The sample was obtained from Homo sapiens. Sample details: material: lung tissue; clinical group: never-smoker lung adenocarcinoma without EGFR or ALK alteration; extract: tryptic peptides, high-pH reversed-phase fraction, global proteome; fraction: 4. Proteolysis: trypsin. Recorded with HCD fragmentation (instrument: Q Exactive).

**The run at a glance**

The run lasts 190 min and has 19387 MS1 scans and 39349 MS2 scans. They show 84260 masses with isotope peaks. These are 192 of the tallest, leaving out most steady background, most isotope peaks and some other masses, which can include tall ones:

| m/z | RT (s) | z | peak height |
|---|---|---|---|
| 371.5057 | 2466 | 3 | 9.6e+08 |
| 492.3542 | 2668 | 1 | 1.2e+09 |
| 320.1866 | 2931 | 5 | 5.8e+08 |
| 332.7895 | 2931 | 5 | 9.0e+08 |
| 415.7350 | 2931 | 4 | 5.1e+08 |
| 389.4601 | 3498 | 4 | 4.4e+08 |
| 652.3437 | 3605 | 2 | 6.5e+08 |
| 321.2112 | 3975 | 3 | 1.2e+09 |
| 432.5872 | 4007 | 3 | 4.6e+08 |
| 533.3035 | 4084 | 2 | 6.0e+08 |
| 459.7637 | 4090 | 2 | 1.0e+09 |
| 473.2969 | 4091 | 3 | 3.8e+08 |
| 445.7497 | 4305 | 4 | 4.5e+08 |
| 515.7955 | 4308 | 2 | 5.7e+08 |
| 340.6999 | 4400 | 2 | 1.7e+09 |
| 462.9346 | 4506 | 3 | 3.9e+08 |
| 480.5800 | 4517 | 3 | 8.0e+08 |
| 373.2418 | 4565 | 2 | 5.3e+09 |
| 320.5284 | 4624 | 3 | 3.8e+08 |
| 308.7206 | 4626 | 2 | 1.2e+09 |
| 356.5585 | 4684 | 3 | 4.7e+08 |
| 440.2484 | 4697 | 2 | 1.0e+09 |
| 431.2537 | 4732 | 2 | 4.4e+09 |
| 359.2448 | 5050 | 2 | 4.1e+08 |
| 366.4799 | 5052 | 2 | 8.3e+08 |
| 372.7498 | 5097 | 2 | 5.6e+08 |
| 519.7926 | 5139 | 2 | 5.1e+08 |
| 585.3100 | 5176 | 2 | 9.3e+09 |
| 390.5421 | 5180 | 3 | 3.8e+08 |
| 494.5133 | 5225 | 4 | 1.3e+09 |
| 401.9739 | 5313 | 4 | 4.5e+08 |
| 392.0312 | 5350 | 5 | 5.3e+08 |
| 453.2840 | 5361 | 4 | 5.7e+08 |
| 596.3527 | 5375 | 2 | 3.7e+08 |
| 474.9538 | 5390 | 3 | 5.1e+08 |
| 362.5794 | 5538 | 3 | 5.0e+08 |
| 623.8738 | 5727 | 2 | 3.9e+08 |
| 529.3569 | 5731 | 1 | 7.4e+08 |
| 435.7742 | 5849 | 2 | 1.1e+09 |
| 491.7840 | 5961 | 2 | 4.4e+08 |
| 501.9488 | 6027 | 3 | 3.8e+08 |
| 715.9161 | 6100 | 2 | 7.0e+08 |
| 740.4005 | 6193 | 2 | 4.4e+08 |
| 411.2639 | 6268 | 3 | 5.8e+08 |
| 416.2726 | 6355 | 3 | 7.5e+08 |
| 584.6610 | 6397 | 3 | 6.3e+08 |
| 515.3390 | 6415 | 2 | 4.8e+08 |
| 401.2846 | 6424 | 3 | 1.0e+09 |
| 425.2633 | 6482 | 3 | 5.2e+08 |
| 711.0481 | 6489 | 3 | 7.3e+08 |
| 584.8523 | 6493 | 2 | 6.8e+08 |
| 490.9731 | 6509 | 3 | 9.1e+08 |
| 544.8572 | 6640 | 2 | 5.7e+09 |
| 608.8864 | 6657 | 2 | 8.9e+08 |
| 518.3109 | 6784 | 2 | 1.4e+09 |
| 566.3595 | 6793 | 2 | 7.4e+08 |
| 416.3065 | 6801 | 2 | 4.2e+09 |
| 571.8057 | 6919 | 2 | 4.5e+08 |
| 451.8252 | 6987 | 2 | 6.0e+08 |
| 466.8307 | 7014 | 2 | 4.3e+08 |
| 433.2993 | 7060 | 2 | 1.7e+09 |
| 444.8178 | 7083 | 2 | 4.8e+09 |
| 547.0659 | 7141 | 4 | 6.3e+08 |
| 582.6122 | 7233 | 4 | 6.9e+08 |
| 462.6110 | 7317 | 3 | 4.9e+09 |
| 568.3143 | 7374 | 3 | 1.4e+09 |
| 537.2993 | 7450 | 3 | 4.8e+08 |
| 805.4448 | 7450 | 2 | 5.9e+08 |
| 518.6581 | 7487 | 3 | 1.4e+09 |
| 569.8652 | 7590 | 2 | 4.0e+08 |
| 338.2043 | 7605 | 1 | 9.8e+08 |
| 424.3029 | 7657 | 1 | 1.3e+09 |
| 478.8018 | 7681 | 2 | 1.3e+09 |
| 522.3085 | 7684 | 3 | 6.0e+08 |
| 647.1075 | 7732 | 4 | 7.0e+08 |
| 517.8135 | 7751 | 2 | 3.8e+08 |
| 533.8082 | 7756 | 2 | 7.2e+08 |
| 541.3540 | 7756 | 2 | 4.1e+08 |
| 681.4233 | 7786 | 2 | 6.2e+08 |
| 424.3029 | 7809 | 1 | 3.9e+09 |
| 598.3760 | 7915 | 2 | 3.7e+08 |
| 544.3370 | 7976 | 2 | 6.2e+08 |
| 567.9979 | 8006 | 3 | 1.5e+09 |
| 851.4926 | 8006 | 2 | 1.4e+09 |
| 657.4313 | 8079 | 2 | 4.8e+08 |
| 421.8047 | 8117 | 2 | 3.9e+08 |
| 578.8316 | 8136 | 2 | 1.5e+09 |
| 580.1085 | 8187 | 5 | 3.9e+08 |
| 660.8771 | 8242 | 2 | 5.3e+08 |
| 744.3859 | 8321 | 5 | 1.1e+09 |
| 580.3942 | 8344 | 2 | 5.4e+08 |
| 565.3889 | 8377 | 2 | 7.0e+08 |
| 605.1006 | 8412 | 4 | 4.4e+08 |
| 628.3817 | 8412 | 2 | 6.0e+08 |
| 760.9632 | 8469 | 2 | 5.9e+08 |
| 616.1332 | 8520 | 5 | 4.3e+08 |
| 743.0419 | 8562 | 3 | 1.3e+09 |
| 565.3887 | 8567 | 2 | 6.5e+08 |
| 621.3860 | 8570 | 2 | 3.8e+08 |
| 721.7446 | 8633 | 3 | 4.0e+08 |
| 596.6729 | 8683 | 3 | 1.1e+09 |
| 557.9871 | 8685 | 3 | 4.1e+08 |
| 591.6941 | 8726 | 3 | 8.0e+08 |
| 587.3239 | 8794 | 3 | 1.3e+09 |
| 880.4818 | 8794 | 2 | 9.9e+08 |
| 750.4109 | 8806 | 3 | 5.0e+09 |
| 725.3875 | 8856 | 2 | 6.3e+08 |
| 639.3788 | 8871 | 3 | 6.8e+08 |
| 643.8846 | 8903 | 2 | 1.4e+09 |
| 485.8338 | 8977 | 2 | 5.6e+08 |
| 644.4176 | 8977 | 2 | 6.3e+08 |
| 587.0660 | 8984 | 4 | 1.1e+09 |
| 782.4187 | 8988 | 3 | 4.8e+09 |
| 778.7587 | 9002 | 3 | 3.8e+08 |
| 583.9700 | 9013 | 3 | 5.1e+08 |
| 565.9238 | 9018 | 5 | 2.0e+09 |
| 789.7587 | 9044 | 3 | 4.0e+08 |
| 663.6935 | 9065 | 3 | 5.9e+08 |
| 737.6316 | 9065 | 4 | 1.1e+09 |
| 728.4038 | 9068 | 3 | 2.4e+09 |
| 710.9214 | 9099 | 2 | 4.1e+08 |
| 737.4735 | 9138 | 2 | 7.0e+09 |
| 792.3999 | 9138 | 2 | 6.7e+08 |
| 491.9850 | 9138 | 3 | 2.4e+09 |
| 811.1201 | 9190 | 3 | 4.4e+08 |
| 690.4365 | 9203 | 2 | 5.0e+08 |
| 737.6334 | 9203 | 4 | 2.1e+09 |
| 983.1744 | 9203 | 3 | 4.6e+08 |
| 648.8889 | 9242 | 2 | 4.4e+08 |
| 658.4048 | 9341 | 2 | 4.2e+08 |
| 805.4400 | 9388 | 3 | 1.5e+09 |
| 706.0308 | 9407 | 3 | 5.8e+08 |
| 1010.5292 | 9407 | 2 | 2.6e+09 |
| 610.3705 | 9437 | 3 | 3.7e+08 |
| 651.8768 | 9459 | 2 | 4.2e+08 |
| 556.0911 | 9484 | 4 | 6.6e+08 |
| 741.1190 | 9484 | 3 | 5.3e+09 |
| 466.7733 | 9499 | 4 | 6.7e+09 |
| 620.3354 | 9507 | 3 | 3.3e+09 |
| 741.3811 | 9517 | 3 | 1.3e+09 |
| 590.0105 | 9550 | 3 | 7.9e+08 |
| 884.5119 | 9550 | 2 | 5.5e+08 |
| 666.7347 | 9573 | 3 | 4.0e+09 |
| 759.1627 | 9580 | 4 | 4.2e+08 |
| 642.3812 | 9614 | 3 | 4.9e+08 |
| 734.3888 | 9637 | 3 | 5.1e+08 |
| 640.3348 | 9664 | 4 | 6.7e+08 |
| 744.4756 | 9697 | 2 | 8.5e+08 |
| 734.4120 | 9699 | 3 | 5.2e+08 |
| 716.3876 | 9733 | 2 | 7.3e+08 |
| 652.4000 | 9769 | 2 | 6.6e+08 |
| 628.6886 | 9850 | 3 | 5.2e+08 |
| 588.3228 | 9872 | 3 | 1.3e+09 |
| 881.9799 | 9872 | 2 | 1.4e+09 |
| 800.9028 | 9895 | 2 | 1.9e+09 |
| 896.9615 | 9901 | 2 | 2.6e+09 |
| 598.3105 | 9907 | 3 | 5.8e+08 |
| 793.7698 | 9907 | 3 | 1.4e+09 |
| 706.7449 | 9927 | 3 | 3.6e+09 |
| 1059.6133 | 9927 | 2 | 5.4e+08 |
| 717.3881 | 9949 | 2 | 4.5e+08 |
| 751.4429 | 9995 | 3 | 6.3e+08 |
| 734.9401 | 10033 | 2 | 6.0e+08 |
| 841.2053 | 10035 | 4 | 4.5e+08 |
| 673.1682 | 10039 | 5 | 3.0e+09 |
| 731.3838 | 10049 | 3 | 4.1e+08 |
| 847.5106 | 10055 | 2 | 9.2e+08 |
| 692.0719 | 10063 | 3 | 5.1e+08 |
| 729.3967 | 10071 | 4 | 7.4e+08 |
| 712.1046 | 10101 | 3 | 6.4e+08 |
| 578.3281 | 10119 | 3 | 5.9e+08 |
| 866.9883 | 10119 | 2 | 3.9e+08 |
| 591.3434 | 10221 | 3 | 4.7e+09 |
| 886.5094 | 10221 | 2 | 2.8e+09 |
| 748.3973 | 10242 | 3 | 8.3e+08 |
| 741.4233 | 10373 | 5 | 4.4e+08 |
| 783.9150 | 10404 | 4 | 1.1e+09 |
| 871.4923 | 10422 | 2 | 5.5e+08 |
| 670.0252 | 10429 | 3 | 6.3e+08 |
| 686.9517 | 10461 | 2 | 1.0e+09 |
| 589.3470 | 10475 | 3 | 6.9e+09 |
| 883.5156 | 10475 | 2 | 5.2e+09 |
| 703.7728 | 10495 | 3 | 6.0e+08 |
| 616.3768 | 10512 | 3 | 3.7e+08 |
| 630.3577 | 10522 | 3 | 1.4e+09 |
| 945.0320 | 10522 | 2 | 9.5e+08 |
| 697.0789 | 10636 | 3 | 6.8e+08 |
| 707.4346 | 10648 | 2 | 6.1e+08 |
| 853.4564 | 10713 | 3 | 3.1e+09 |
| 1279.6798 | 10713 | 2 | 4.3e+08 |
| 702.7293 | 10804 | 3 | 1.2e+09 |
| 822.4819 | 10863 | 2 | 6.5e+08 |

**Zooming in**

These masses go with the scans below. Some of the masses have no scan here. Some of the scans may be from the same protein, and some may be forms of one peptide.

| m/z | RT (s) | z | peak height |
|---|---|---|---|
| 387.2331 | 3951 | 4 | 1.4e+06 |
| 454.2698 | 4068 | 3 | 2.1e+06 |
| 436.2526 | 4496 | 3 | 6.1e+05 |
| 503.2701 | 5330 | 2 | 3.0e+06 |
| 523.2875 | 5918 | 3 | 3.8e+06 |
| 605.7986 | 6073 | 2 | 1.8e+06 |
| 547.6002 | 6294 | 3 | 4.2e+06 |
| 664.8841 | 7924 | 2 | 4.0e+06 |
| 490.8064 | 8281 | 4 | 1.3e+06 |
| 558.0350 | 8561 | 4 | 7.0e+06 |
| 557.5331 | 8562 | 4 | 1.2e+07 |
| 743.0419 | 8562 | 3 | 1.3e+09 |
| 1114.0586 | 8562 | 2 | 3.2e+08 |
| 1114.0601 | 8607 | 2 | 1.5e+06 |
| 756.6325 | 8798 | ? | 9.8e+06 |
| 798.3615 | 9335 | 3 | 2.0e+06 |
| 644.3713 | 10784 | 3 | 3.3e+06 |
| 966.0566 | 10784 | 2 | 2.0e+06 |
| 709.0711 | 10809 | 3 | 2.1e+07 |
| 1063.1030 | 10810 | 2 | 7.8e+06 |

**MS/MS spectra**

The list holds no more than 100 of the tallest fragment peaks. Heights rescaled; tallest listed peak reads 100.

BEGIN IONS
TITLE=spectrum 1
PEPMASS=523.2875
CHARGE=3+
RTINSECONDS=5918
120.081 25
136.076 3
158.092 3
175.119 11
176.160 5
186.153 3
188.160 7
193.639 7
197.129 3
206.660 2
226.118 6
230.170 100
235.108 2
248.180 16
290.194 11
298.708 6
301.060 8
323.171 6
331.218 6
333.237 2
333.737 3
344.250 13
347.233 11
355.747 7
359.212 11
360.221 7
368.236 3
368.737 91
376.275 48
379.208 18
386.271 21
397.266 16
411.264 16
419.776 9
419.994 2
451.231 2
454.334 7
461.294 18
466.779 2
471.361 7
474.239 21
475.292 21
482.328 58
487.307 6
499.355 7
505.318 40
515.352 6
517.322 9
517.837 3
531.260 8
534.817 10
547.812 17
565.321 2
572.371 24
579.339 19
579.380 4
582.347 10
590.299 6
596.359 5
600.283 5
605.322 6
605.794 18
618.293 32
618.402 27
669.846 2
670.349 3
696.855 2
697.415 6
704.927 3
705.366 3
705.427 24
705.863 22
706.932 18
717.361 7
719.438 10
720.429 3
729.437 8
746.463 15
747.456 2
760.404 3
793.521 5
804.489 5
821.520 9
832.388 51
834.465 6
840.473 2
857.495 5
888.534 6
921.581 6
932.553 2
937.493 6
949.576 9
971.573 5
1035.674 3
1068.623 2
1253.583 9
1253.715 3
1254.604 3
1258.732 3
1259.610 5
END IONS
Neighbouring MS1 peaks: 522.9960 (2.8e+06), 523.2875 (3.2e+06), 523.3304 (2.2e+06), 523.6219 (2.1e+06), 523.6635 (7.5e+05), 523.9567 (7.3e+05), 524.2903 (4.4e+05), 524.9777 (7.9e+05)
Candidate: (tmt)-Q(deam)DGSVDFGRK(tmt)
Probability: 99%
Matched peaks:
  120.081 imm F
  230.170 cleaved tag
  331.218 a1
  359.212 b1
  360.221 y4-17(2+)
  368.737 y4(2+)
  376.275 y1
  466.779 y6-18(2+)
  474.239 b2
  515.352 y2-17
  531.260 b3
  547.812 y8(2+)
  572.371 y3-17
  590.299 a4
  600.283 b4-18
  605.322 y9(2+)
  618.293 b4
  717.361 b5
  719.438 y4-17
  832.388 b6
  834.465 y5-17
  932.553 y6-18

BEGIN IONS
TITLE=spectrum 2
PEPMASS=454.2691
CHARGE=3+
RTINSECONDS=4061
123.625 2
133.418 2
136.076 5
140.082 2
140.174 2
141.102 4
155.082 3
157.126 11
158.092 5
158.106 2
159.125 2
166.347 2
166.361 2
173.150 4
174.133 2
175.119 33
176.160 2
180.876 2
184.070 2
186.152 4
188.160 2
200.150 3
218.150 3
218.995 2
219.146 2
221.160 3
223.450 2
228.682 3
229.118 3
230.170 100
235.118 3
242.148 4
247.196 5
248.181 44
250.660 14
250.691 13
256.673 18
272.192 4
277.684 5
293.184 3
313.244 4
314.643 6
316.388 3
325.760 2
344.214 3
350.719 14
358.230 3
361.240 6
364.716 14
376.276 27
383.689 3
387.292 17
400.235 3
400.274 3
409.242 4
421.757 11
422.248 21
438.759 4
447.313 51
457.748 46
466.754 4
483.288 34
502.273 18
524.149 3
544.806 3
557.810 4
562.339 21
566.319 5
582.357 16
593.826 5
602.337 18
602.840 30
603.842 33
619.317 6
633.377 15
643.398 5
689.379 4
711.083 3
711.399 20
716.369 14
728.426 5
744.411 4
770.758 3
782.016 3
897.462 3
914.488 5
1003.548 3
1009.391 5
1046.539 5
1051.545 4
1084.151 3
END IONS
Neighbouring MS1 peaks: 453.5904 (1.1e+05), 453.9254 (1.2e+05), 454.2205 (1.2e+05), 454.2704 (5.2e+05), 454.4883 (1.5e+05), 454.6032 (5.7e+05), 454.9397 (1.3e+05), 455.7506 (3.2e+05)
Candidate: (tmt)-NRVEADAK(tmt)
Probability: 99%
Matched peaks:
  230.170 cleaved tag
  242.148 b2-17(2+)
  250.660 b2(2+)
  344.214 b1
  364.716 b4(2+)
  376.276 y1
  400.235 b5(2+)
  447.313 y2
  457.748 b6(2+)
  483.288 b2-17
  562.339 y3
  582.357 b3-17
  633.377 y4
  711.399 b4-17
  728.426 b4
  744.411 y5-18
  897.462 b6-17
  914.488 b6

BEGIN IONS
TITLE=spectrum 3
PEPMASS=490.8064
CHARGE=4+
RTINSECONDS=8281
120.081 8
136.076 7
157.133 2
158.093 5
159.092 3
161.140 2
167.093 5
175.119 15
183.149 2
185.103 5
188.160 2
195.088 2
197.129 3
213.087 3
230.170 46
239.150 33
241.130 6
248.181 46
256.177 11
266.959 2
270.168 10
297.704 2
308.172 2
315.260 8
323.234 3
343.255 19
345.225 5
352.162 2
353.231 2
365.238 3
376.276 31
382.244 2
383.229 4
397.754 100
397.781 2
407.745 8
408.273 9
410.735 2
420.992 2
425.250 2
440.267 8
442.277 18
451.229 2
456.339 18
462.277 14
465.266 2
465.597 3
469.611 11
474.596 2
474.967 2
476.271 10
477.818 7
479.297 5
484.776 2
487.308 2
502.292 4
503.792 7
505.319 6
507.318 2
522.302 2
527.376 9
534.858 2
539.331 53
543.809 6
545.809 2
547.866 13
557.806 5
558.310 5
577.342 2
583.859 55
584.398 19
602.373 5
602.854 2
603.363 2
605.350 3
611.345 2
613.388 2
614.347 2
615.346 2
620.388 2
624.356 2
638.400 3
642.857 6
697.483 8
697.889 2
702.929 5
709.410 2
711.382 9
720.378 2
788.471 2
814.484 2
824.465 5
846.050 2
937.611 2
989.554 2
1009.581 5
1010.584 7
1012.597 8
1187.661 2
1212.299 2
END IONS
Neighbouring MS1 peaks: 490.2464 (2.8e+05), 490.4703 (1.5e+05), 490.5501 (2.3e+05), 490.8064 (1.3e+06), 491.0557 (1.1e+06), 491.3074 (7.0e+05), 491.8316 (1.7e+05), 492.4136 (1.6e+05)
Candidate: (tmt)-LLAGLTRPDVRPPLGR
Probability: 99%
Matched peaks:
  158.093 y1-17
  175.119 y1
  213.087 int. PD
  230.170 cleaved tag
  256.177 int. VR
  270.168 y5(2+)
  315.260 a1
  343.255 b1
  345.225 y3
  353.231 int. VRP
  397.754 y7(2+)
  425.250 y4-17
  442.277 y4
  456.339 b2
  477.818 b7(2+)
  502.292 y14(3+)
  503.792 y9(2+)
  522.302 y5-17
  527.376 b3
  539.331 y5
  583.859 b9(2+)
  584.398 b4
  697.483 b5
  702.929 b11-17(2+)
  937.611 b7-17
  989.554 y9-17

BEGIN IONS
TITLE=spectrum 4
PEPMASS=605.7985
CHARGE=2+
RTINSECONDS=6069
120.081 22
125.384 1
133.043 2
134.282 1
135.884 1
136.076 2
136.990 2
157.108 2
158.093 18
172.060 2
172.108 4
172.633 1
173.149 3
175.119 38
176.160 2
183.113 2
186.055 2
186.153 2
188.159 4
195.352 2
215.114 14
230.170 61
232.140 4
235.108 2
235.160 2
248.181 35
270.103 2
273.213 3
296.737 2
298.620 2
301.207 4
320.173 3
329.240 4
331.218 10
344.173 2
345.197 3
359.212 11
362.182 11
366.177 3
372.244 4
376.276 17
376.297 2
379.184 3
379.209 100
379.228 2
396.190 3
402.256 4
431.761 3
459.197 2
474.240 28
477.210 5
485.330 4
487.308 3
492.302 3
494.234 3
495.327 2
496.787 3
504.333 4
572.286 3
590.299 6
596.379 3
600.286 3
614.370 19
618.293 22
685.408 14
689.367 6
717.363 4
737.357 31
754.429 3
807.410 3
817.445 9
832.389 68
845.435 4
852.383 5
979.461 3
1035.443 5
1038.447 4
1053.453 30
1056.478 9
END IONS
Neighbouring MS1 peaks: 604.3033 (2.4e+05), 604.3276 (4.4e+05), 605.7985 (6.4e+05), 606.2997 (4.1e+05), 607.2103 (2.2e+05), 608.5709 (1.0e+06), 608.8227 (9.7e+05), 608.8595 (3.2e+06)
Compared with scan 1, the neutral mass is about 357.26 Da lighter. The peaks in common include scan 1's b1, b2, b4, b5 and b6.
Candidate: (tmt)-Q(deam)DGSVDFGR
Probability: 99%
Matched peaks:
  120.081 imm F
  157.108 y1-18
  158.093 y1-17
  175.119 y1
  215.114 y2-17
  230.170 cleaved tag
  232.140 y2
  331.218 a1
  359.212 b1
  362.182 y3-17
  379.209 y3
  474.240 b2
  477.210 y4-17
  494.234 y4
  590.299 a4
  600.286 b4-18
  618.293 b4
  689.367 a5
  717.363 b5
  737.357 y7
  832.389 b6
  852.383 y8
  979.461 b7

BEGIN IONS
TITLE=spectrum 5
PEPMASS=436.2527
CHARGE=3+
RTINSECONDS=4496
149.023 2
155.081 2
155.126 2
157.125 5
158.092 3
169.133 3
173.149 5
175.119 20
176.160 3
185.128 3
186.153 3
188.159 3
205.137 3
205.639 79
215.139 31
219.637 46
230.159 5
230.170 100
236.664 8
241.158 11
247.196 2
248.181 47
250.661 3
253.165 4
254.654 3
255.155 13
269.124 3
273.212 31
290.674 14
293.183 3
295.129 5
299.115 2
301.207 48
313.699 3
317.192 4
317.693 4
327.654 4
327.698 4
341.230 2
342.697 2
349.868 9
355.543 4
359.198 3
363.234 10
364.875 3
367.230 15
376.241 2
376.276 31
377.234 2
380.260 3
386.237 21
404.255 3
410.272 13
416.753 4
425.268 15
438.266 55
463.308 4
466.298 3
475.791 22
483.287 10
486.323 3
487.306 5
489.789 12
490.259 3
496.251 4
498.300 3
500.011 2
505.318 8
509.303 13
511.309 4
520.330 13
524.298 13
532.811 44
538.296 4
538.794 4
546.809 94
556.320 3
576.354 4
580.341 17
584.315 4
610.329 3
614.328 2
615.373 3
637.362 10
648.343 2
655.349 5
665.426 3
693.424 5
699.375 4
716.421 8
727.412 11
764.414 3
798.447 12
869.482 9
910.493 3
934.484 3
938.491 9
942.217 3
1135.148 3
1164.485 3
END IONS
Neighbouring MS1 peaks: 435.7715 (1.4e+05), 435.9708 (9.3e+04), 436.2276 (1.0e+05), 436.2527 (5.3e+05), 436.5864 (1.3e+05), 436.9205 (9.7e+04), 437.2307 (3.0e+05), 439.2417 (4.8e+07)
Candidate: (tmt)-AHAAIRENPV
Probability: 99%
Matched peaks:
  215.139 y2
  219.637 b2(2+)
  230.170 cleaved tag
  255.155 b3(2+)
  273.212 a1
  290.674 b4(2+)
  301.207 b1
  341.230 int. AIR
  410.272 a2
  416.753 b6-17(2+)
  425.268 b6(2+)
  438.266 b2
  489.789 b7(2+)
  509.303 b3
  538.296 b8-17(2+)
  538.794 b8-17(2+) iso1
  546.809 b8(2+)
  580.341 b4
  614.328 y5
  665.426 a5
  693.424 b5
  727.412 y6
  798.447 y7
  869.482 y8

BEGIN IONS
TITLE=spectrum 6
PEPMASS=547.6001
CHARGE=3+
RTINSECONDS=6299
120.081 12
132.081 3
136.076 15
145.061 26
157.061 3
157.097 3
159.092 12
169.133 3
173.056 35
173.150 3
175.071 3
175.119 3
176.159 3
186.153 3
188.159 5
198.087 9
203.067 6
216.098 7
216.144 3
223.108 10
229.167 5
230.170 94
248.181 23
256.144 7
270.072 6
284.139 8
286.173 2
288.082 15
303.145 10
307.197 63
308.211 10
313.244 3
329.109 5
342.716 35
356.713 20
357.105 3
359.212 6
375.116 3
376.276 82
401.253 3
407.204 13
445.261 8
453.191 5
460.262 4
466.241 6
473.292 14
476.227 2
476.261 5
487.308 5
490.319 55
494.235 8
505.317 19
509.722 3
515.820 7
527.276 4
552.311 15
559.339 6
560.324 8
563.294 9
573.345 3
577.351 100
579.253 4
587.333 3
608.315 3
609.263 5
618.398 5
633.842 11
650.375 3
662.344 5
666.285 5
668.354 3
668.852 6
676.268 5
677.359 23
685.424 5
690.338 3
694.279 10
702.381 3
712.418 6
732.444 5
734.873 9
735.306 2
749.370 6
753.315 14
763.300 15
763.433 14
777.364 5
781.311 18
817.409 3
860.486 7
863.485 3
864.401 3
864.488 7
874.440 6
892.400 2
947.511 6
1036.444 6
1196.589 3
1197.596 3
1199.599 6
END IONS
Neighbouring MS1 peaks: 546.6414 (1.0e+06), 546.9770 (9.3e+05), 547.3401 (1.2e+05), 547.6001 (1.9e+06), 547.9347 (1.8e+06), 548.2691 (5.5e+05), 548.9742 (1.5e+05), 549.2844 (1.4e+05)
Candidate: DGDSYRSPWSNK(tmt)
Probability: 99%
Matched peaks:
  136.076 imm Y
  145.061 a2
  159.092 imm W
  173.056 b2
  175.071 int. DS-28
  203.067 int. DS
  230.170 cleaved tag
  256.144 int. PW-28
  270.072 b3-18
  284.139 int. PW
  288.082 b3
  357.105 b4-18
  375.116 b4
  376.276 y1
  407.204 int. SYR
  473.292 y2-17
  490.319 y2
  494.235 int. SYRS
  527.276 int. RSPW
  552.311 y7(2+)
  559.339 y3-18
  560.324 y3-17
  577.351 y3
  633.842 y8(2+)
  666.285 a6
  668.354 y9-18(2+)
  668.852 y9-17(2+)
  676.268 b6-18
  677.359 y9(2+)
  694.279 b6
  734.873 y10(2+)
  753.315 a7
  763.300 b7-18
  763.433 y4
  781.311 b7
  860.486 y5
  947.511 y6

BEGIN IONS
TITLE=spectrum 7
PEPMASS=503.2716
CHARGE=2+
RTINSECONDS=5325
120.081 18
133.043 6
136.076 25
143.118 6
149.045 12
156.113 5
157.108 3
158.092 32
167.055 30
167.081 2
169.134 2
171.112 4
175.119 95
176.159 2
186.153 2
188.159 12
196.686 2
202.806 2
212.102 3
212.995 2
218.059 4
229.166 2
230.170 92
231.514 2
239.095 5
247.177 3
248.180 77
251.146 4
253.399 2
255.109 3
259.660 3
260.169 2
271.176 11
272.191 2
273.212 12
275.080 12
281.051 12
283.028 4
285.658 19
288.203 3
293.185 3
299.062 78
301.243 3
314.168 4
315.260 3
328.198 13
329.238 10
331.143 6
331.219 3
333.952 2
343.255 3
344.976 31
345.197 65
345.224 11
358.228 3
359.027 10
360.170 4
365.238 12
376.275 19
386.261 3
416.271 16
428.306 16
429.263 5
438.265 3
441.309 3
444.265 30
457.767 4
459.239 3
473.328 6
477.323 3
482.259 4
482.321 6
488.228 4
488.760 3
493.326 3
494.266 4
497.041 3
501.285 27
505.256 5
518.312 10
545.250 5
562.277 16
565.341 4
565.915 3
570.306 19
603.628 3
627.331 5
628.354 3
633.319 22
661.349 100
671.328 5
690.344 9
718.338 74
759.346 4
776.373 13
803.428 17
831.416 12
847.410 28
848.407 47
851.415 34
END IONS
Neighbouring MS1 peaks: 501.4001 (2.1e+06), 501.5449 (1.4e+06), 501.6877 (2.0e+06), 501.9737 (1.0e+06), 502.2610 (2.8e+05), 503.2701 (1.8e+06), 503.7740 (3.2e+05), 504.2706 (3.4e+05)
Candidate: (tmt)-DVGC(cam)GLR
Probability: 99%
Matched peaks:
  133.043 imm C(cam)
  157.108 y1-18
  158.092 y1-17
  175.119 y1
  230.170 cleaved tag
  271.176 y2-17
  275.080 int. GC(cam)G
  288.203 y2
  328.198 y3-17
  331.143 int. C(cam)GL
  345.197 b1
  345.224 y3
  416.271 a2
  444.265 b2
  488.228 y4-17
  494.266 prec-18(2+)
  501.285 b3
  505.256 y4
  545.250 y5-17
  562.277 y5
  661.349 y6
  690.344 a5
  718.338 b5
  803.428 a6
  831.416 b6

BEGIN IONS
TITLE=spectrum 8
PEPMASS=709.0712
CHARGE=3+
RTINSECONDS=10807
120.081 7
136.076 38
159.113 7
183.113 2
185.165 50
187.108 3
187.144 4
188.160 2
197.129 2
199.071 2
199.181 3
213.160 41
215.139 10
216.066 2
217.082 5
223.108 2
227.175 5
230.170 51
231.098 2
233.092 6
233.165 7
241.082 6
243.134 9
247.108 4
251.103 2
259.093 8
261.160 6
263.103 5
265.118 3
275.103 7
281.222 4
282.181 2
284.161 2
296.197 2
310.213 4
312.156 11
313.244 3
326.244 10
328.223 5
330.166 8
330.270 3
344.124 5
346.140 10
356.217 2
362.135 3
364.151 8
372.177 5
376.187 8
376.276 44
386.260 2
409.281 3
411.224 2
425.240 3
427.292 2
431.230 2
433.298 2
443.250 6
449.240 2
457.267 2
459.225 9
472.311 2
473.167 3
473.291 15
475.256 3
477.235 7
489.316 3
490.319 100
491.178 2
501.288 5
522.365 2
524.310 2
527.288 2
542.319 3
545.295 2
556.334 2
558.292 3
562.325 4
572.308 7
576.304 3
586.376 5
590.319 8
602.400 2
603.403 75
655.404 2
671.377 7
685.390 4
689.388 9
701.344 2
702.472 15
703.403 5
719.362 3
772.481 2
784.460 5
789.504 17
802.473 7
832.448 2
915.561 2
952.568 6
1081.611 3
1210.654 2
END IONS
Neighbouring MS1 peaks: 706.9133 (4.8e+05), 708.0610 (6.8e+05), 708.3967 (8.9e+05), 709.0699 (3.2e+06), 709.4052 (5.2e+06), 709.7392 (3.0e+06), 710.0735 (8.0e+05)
Candidate: IVLFDTLLEEYSVLNK(tmt)
Probability: 99%
Matched peaks:
  120.081 imm F
  136.076 imm Y
  159.113 int. SV-28
  185.165 a2
  187.108 int. SV
  187.144 int. TL-28
  197.129 int. TL-18
  199.071 int. DT-18
  199.181 int. LL-28
  213.160 b2
  215.139 int. TL
  217.082 int. DT
  223.108 int. YS-28
  227.175 int. LL
  230.170 cleaved tag
  231.098 int. EE-28
  233.092 int. YS-18
  233.165 int. LF-28
  241.082 int. EE-18
  243.134 int. LE
  251.103 int. YS
  259.093 int. EE
  261.160 int. LF
  263.103 int. FD
  310.213 int. TLL-18
  312.156 int. DTL-18
  326.244 b3
  328.223 int. TLL
  330.166 int. DTL
  346.140 int. FDT-18
  356.217 int. LLE
  364.151 int. FDT
  372.177 int. LEE
  376.187 int. LFD
  376.276 y1
  443.250 int. DTLL
  457.267 int. TLLE
  472.311 y2-18
  473.291 y2-17
  475.256 int. VLFD
  477.235 int. LFDT
  490.319 y2
  586.376 y3-17
  603.403 y3
  671.377 b6-18
  689.388 b6
  702.472 y4
  703.403 prec-17(3+)
  772.481 y5-17
  784.460 b7-18
  789.504 y5
  802.473 b7
  915.561 b8
  952.568 y6
  1081.611 y7
  1210.654 y8

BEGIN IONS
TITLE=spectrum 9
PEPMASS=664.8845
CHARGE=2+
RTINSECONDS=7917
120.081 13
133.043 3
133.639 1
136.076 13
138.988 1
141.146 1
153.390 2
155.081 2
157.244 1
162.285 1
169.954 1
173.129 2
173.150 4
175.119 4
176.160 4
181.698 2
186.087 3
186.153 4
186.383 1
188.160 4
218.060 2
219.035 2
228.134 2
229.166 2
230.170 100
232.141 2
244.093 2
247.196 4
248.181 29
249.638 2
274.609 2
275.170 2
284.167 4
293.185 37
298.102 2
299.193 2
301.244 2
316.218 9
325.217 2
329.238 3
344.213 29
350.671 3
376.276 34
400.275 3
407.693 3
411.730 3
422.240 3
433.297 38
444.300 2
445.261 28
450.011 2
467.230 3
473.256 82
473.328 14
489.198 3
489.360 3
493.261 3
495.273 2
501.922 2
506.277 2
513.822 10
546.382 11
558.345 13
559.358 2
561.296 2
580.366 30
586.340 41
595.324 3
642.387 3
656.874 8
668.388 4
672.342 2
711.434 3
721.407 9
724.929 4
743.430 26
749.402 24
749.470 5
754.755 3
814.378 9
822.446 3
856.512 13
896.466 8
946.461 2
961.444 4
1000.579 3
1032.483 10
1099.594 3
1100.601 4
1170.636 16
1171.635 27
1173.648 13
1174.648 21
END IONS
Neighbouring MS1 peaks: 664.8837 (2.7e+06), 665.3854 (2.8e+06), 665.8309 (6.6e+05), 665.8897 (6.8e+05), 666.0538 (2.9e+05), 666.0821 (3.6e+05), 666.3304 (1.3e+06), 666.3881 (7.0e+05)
Candidate: (tmt)-NEIYFGK(tmt)
Probability: 99%
Matched peaks:
  120.081 imm F
  136.076 imm Y
  230.170 cleaved tag
  316.218 a1
  344.213 b1
  376.276 y1
  433.297 y2
  445.261 a2
  473.256 b2
  558.345 a3
  580.366 y3
  586.340 b3
  721.407 a4
  743.430 y4
  749.402 b4
  856.512 y5
  896.466 b5

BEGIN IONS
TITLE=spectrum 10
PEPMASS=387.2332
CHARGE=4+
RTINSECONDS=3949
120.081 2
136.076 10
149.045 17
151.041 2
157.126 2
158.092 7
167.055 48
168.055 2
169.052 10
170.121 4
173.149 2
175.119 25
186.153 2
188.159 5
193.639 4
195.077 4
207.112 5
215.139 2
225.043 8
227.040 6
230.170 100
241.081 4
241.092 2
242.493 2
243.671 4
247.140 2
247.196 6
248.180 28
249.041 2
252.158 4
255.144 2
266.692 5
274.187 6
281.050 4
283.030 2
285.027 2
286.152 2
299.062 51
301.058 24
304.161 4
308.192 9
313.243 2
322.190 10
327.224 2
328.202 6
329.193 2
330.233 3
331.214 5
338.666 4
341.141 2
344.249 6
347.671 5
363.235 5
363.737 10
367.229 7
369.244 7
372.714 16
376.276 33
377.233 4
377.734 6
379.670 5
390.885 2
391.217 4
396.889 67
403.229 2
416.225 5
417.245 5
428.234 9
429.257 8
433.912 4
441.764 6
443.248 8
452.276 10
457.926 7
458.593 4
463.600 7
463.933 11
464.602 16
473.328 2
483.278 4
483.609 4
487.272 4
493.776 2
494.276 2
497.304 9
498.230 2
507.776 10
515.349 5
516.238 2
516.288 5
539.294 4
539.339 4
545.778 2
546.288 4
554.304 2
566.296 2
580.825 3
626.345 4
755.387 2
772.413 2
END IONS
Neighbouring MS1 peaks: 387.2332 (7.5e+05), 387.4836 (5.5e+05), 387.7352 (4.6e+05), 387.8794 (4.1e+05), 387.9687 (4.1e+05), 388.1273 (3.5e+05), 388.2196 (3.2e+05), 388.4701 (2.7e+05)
Candidate: (tmt)-RQEELERK(tmt)
Probability: 90%
Matched peaks:
  193.639 b1(2+)
  230.170 cleaved tag
  266.692 y2(2+)
  322.190 b3(2+)
  331.214 y3(2+)
  376.276 y1
  390.885 b7(3+)
  443.248 b5(2+)
  452.276 y5(2+)
  497.304 b2-17
  507.776 b6(2+)
  515.349 y2-17
  580.825 y7(2+)
  626.345 b3-17
  755.387 b4-17
  772.413 b4

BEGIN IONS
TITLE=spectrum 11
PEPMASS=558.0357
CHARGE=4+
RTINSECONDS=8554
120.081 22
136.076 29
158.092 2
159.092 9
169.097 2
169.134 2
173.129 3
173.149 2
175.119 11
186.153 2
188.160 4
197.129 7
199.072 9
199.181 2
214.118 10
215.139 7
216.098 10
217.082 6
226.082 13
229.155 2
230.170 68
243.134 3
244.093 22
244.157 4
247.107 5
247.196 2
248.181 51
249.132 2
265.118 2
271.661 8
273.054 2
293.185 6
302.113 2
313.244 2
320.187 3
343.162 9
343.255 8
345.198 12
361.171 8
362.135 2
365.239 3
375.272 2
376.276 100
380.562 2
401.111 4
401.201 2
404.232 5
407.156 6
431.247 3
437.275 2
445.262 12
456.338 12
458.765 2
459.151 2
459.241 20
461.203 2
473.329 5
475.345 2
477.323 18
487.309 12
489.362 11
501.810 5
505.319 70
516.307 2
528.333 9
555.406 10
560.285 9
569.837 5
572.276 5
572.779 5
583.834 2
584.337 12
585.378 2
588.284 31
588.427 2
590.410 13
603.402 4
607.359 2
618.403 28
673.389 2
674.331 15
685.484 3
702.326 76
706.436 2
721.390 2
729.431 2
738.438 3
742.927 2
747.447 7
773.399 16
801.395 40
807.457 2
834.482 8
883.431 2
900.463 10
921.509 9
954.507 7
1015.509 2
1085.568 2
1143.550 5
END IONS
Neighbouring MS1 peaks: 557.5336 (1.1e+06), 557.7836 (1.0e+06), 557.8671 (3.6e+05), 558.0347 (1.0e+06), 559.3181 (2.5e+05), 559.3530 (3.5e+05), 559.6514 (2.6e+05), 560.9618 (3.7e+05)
Candidate: (tmt)-DNENVVNEYSSELEK(tmt) isolated at M+2
Probability: 99%
Matched peaks:
  136.076 imm Y
  199.072 int. SE-18
  214.118 int. NV
  215.139 int. EL-28
  216.098 int. NE-28
  217.082 int. SE
  226.082 int. NE-18
  230.170 cleaved tag
  243.134 int. EL
  244.093 int. NE
  244.157 y2-18(2+)
  343.162 int. ENV
  345.198 b1
  376.276 y1
  407.156 int. NEY
  431.247 a2
  459.241 b2
  487.309 y2-18
  505.319 y2
  560.285 a3
  588.284 b3
  618.403 y3
  674.331 a4
  702.326 b4
  729.431 y4-18
  747.447 y4
  773.399 a5
  801.395 b5
  834.482 y5
  883.431 b6-17
  900.463 b6
  921.509 y6
  1143.550 b8

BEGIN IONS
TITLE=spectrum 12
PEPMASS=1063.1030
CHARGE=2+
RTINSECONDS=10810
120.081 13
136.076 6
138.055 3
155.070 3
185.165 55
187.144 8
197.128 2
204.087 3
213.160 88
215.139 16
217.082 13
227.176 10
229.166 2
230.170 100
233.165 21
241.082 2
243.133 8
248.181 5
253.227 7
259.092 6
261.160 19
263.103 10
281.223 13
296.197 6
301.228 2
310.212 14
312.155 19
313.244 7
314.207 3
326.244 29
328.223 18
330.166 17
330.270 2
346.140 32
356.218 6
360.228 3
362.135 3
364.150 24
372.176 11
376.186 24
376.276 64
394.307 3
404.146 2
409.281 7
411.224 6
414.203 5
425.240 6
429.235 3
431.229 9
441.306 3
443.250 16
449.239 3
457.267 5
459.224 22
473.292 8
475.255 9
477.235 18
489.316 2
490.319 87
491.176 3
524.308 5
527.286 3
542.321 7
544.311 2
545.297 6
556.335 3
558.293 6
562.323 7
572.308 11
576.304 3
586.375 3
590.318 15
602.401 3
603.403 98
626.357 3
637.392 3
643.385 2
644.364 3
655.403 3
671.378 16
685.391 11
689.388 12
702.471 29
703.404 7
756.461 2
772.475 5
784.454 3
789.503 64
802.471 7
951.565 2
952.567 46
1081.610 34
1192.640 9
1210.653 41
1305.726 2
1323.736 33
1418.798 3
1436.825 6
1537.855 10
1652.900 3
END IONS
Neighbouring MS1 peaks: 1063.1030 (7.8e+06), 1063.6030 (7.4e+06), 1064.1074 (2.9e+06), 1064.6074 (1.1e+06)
Same neutral mass as scan 8, at another charge and at about the same time. Recurring here: scan 8's y1, y2, y3, y4, y5, y6, y7 and y8.
Candidate: IVLFDTLLEEYSVLNK(tmt)
Probability: 99%
Matched peaks:
  120.081 imm F
  136.076 imm Y
  185.165 a2
  187.144 int. TL-28
  197.128 int. TL-18
  213.160 b2
  215.139 int. TL
  217.082 int. DT
  227.176 int. LL
  230.170 cleaved tag
  233.165 int. LF-28
  241.082 int. EE-18
  243.133 int. LE
  259.092 int. EE
  261.160 int. LF
  263.103 int. FD
  310.212 int. TLL-18
  312.155 int. DTL-18
  326.244 b3
  328.223 int. TLL
  330.166 int. DTL
  346.140 int. FDT-18
  356.218 int. LLE
  360.228 int. VLF
  364.150 int. FDT
  372.176 int. LEE
  376.186 int. LFD
  376.276 y1
  443.250 int. DTLL
  457.267 int. TLLE
  473.292 y2-17
  475.255 int. VLFD
  477.235 int. LFDT
  490.319 y2
  586.375 y3-17
  603.403 y3
  671.378 b6-18
  689.388 b6
  702.471 y4
  772.475 y5-17
  784.454 b7-18
  789.503 y5
  802.471 b7
  952.567 y6
  1081.610 y7
  1192.640 y8-18
  1210.653 y8
  1305.726 y9-18
  1323.736 y9
  1418.798 y10-18
  1436.825 y10
  1537.855 y11
  1652.900 y12

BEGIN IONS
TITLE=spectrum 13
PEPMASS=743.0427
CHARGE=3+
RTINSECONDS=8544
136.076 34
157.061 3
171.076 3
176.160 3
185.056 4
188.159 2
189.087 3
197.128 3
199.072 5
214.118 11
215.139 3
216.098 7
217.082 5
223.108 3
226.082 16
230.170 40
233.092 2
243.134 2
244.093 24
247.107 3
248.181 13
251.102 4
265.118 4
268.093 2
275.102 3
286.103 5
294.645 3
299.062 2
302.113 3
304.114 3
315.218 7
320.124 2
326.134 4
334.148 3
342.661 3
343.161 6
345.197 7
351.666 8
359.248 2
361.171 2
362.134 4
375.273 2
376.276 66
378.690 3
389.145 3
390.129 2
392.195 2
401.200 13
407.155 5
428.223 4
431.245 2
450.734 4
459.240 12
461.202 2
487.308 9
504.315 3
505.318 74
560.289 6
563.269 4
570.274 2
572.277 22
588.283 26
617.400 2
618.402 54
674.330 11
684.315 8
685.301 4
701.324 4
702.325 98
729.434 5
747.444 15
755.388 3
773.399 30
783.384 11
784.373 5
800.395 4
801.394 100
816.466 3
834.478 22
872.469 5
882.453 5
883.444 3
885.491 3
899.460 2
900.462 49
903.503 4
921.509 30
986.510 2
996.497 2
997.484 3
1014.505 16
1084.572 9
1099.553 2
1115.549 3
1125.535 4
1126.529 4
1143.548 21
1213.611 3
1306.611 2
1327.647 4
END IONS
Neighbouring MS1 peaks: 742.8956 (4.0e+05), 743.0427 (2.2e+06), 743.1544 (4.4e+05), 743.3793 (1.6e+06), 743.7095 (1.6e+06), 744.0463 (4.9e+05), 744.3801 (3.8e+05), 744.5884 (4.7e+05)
Candidate: (tmt)-DNENVVNEYSSELEK(tmt)
Probability: 99%
Matched peaks:
  136.076 imm Y
  189.087 int. SE-28
  199.072 int. SE-18
  214.118 int. NV
  215.139 int. EL-28
  216.098 int. NE-28
  217.082 int. SE
  223.108 int. YS-28
  226.082 int. NE-18
  230.170 cleaved tag
  233.092 int. YS-18
  243.134 int. EL
  244.093 int. NE
  251.102 int. YS
  286.103 int. SSE-18
  304.114 int. SSE
  343.161 int. ENV
  345.197 b1
  359.248 y1-17
  376.276 y1
  389.145 int. NEY-18
  407.155 int. NEY
  431.245 a2
  459.240 b2
  487.308 y2-18
  505.318 y2
  560.289 a3
  570.274 b3-18
  588.283 b3
  618.402 y3
  674.330 a4
  684.315 b4-18
  685.301 b4-17
  702.325 b4
  729.434 y4-18
  747.444 y4
  773.399 a5
  783.384 b5-18
  784.373 b5-17
  801.394 b5
  816.466 y5-18
  834.478 y5
  872.469 a6
  882.453 b6-18
  900.462 b6
  903.503 y6-18
  921.509 y6
  986.510 a7
  996.497 b7-18
  997.484 b7-17
  1014.505 b7
  1084.572 y7
  1115.549 a8
  1125.535 b8-18
  1126.529 b8-17
  1143.548 b8
  1213.611 y8
  1306.611 b9
  1327.647 y9

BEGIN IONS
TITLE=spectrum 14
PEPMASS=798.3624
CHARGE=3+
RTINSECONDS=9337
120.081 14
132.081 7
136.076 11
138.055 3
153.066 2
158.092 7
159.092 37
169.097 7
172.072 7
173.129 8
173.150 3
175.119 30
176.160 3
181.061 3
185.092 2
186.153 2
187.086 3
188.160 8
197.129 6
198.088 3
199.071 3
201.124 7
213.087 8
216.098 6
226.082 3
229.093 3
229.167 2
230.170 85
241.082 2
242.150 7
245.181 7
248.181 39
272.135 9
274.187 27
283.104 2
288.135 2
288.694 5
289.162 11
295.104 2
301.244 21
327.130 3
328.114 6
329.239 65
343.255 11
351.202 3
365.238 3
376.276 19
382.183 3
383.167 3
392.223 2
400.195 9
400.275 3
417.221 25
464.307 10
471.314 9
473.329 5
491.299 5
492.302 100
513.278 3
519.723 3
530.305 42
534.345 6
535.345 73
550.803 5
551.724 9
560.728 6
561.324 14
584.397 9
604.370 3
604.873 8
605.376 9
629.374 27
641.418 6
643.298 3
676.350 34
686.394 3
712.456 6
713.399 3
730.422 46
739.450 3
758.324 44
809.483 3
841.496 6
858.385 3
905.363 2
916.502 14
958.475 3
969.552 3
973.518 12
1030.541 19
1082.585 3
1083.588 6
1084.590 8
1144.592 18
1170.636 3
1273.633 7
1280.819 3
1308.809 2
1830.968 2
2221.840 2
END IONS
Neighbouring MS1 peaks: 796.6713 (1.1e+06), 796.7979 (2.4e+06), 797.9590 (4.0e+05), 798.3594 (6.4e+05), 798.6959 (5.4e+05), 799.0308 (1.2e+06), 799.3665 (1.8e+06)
Candidate: (tmt)-VYC(triox)DM(ox)NTENGGWTVIQNR
Probability: 90%
Matched peaks:
  136.076 imm Y
  158.092 y1-17
  159.092 imm W
  172.072 int. NG
  173.129 int. TV-28
  175.119 y1
  198.088 int. NT-18
  201.124 int. TV
  216.098 int. NT
  229.093 int. NGG
  230.170 cleaved tag
  242.150 int. IQ
  272.135 y2-17
  288.135 int. WT
  289.162 y2
  301.244 a1
  329.239 b1
  400.195 y3-17
  417.221 y3
  464.307 a2
  492.302 b2
  513.278 y4-17
  530.305 y4
  629.374 y5
  643.298 b3
  713.399 y6-17
  730.422 y6
  758.324 b4
  905.363 b5
  916.502 y7
  973.518 y8
  1030.541 y9
  1144.592 y10
  1273.633 y11

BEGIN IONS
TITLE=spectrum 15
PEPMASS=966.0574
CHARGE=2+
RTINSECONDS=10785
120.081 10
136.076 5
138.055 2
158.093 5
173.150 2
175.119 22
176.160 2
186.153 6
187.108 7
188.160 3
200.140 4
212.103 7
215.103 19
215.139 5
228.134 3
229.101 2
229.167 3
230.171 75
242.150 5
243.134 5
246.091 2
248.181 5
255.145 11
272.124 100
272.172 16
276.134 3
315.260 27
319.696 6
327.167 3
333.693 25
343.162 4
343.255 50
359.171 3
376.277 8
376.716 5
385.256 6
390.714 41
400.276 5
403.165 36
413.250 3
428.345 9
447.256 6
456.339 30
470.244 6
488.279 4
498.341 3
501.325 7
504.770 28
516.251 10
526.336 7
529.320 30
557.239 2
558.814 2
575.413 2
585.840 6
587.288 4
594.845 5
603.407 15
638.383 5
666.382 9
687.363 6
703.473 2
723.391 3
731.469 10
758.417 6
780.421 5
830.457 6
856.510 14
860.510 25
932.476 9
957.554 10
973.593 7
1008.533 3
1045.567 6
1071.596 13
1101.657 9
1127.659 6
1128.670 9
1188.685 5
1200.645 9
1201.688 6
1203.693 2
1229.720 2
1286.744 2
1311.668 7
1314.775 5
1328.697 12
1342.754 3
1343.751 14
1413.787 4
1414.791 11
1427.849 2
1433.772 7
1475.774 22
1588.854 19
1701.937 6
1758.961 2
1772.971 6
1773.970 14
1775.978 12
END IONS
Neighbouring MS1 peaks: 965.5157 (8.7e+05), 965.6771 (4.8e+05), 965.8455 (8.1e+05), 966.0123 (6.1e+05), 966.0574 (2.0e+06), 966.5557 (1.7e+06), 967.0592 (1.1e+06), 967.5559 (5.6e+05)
Candidate: (tmt)-LLFQELQSMNIIPR
Probability: 99%
Matched peaks:
  120.081 imm F
  158.093 y1-17
  175.119 y1
  230.171 cleaved tag
  255.145 y2-17
  272.172 y2
  315.260 a1
  343.255 b1
  385.256 y3
  428.345 a2
  456.339 b2
  498.341 y4
  575.413 a3
  603.407 b3
  703.473 a4
  731.469 b4
  830.457 y7
  860.510 b5
  973.593 b6
  1071.596 y9
  1101.657 b7
  1188.685 b8
  1200.645 y10
  1311.668 y11-17
  1328.697 y11
  1433.772 b10
  1475.774 y12
  1588.854 y13

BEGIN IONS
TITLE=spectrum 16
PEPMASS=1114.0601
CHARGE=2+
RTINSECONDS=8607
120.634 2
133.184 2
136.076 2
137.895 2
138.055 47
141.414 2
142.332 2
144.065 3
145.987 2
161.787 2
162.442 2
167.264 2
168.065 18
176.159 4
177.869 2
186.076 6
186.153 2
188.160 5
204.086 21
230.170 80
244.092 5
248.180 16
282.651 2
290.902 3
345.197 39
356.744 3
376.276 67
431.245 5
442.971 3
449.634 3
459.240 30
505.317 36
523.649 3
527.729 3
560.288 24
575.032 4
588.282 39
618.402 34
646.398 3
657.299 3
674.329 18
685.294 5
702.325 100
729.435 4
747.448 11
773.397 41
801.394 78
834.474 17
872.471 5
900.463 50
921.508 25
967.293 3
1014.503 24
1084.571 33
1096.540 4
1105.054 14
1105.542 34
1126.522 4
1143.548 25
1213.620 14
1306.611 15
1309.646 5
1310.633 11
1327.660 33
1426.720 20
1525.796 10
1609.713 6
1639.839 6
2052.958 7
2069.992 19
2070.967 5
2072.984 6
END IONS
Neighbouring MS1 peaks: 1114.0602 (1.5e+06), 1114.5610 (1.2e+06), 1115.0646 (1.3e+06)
Same neutral mass as scan 13, at another charge. The peaks in common include that scan's y2, y3, y4, y5, y6, y7, y8 and y9.
Candidate: (tmt)-DNENVVNEYSSELEK(tmt)
Probability: 99%
Matched peaks:
  136.076 imm Y
  230.170 cleaved tag
  244.092 int. NE
  345.197 b1
  376.276 y1
  431.245 a2
  459.240 b2
  505.317 y2
  560.288 a3
  588.282 b3
  618.402 y3
  674.329 a4
  685.294 b4-17
  702.325 b4
  729.435 y4-18
  747.448 y4
  773.397 a5
  801.394 b5
  834.474 y5
  872.471 a6
  900.463 b6
  921.508 y6
  1014.503 b7
  1084.571 y7
  1105.054 prec-18(2+)
  1105.542 prec-17(2+)
  1126.522 b8-17
  1143.548 b8
  1213.620 y8
  1306.611 b9
  1309.646 y9-18
  1310.633 y9-17
  1327.660 y9
  1426.720 y10
  1525.796 y11
  1609.713 b12
  1639.839 y12

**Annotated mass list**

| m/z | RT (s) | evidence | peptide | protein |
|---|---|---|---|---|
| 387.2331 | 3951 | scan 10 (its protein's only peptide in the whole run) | (tmt)-RQEELERK(tmt) | SCAMP1 (or a close relative) (rests on one peptide) |
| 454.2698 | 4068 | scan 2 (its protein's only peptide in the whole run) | (tmt)-NRVEADAK(tmt) | AFAP1 (rests on one peptide) |
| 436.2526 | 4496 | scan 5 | (tmt)-AHAAIRENPV | RPL5 |
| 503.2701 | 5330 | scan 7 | (tmt)-DVGC(cam)GLR | HERC4 |
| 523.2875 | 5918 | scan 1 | (tmt)-Q(deam)DGSVDFGRK(tmt) | FGB |
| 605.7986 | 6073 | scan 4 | (tmt)-Q(deam)DGSVDFGR | FGB |
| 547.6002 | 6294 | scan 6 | DGDSYRSPWSNK(tmt) | CAPZB |
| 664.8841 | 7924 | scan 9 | (tmt)-NEIYFGK(tmt) | CAPZB |
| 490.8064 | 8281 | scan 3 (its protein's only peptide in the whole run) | (tmt)-LLAGLTRPDVRPPLGR | SEPHS2 (rests on one peptide) |
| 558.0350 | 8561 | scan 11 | (tmt)-DNENVVNEYSSELEK(tmt) isolated at M+2 | FGB |
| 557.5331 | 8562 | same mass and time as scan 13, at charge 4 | (tmt)-DNENVVNEYSSELEK(tmt) | FGB |
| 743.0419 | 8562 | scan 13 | (tmt)-DNENVVNEYSSELEK(tmt) | FGB |
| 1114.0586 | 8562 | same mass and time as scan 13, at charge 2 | (tmt)-DNENVVNEYSSELEK(tmt) | FGB |
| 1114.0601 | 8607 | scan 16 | (tmt)-DNENVVNEYSSELEK(tmt) | FGB |
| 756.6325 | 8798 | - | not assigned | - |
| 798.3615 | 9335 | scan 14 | (tmt)-VYC(triox)DM(ox)NTENGGWTVIQNR | FGB |
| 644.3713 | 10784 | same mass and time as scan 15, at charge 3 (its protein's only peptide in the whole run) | (tmt)-LLFQELQSMNIIPR | POLR3B (rests on one peptide) |
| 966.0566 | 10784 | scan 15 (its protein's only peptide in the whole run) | (tmt)-LLFQELQSMNIIPR | POLR3B (rests on one peptide) |
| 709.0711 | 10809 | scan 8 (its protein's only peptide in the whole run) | IVLFDTLLEEYSVLNK(tmt) | ZMPSTE24 (rests on one peptide) |
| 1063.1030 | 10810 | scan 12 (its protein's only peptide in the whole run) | IVLFDTLLEEYSVLNK(tmt) | ZMPSTE24 (rests on one peptide) |

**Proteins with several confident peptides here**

- Scans 1, 4, 11, 13, 14 and 16: 4 peptides of Fibrinogen beta chain (FGB, P02675). These scans cover residues 164-178 and 268-295 of its 491 residues.
- Scans 6 and 9: 2 peptides of F-actin-capping protein subunit beta (CAPZB, P47756). These scans cover residues 67-78 and 229-235 of its 272 residues.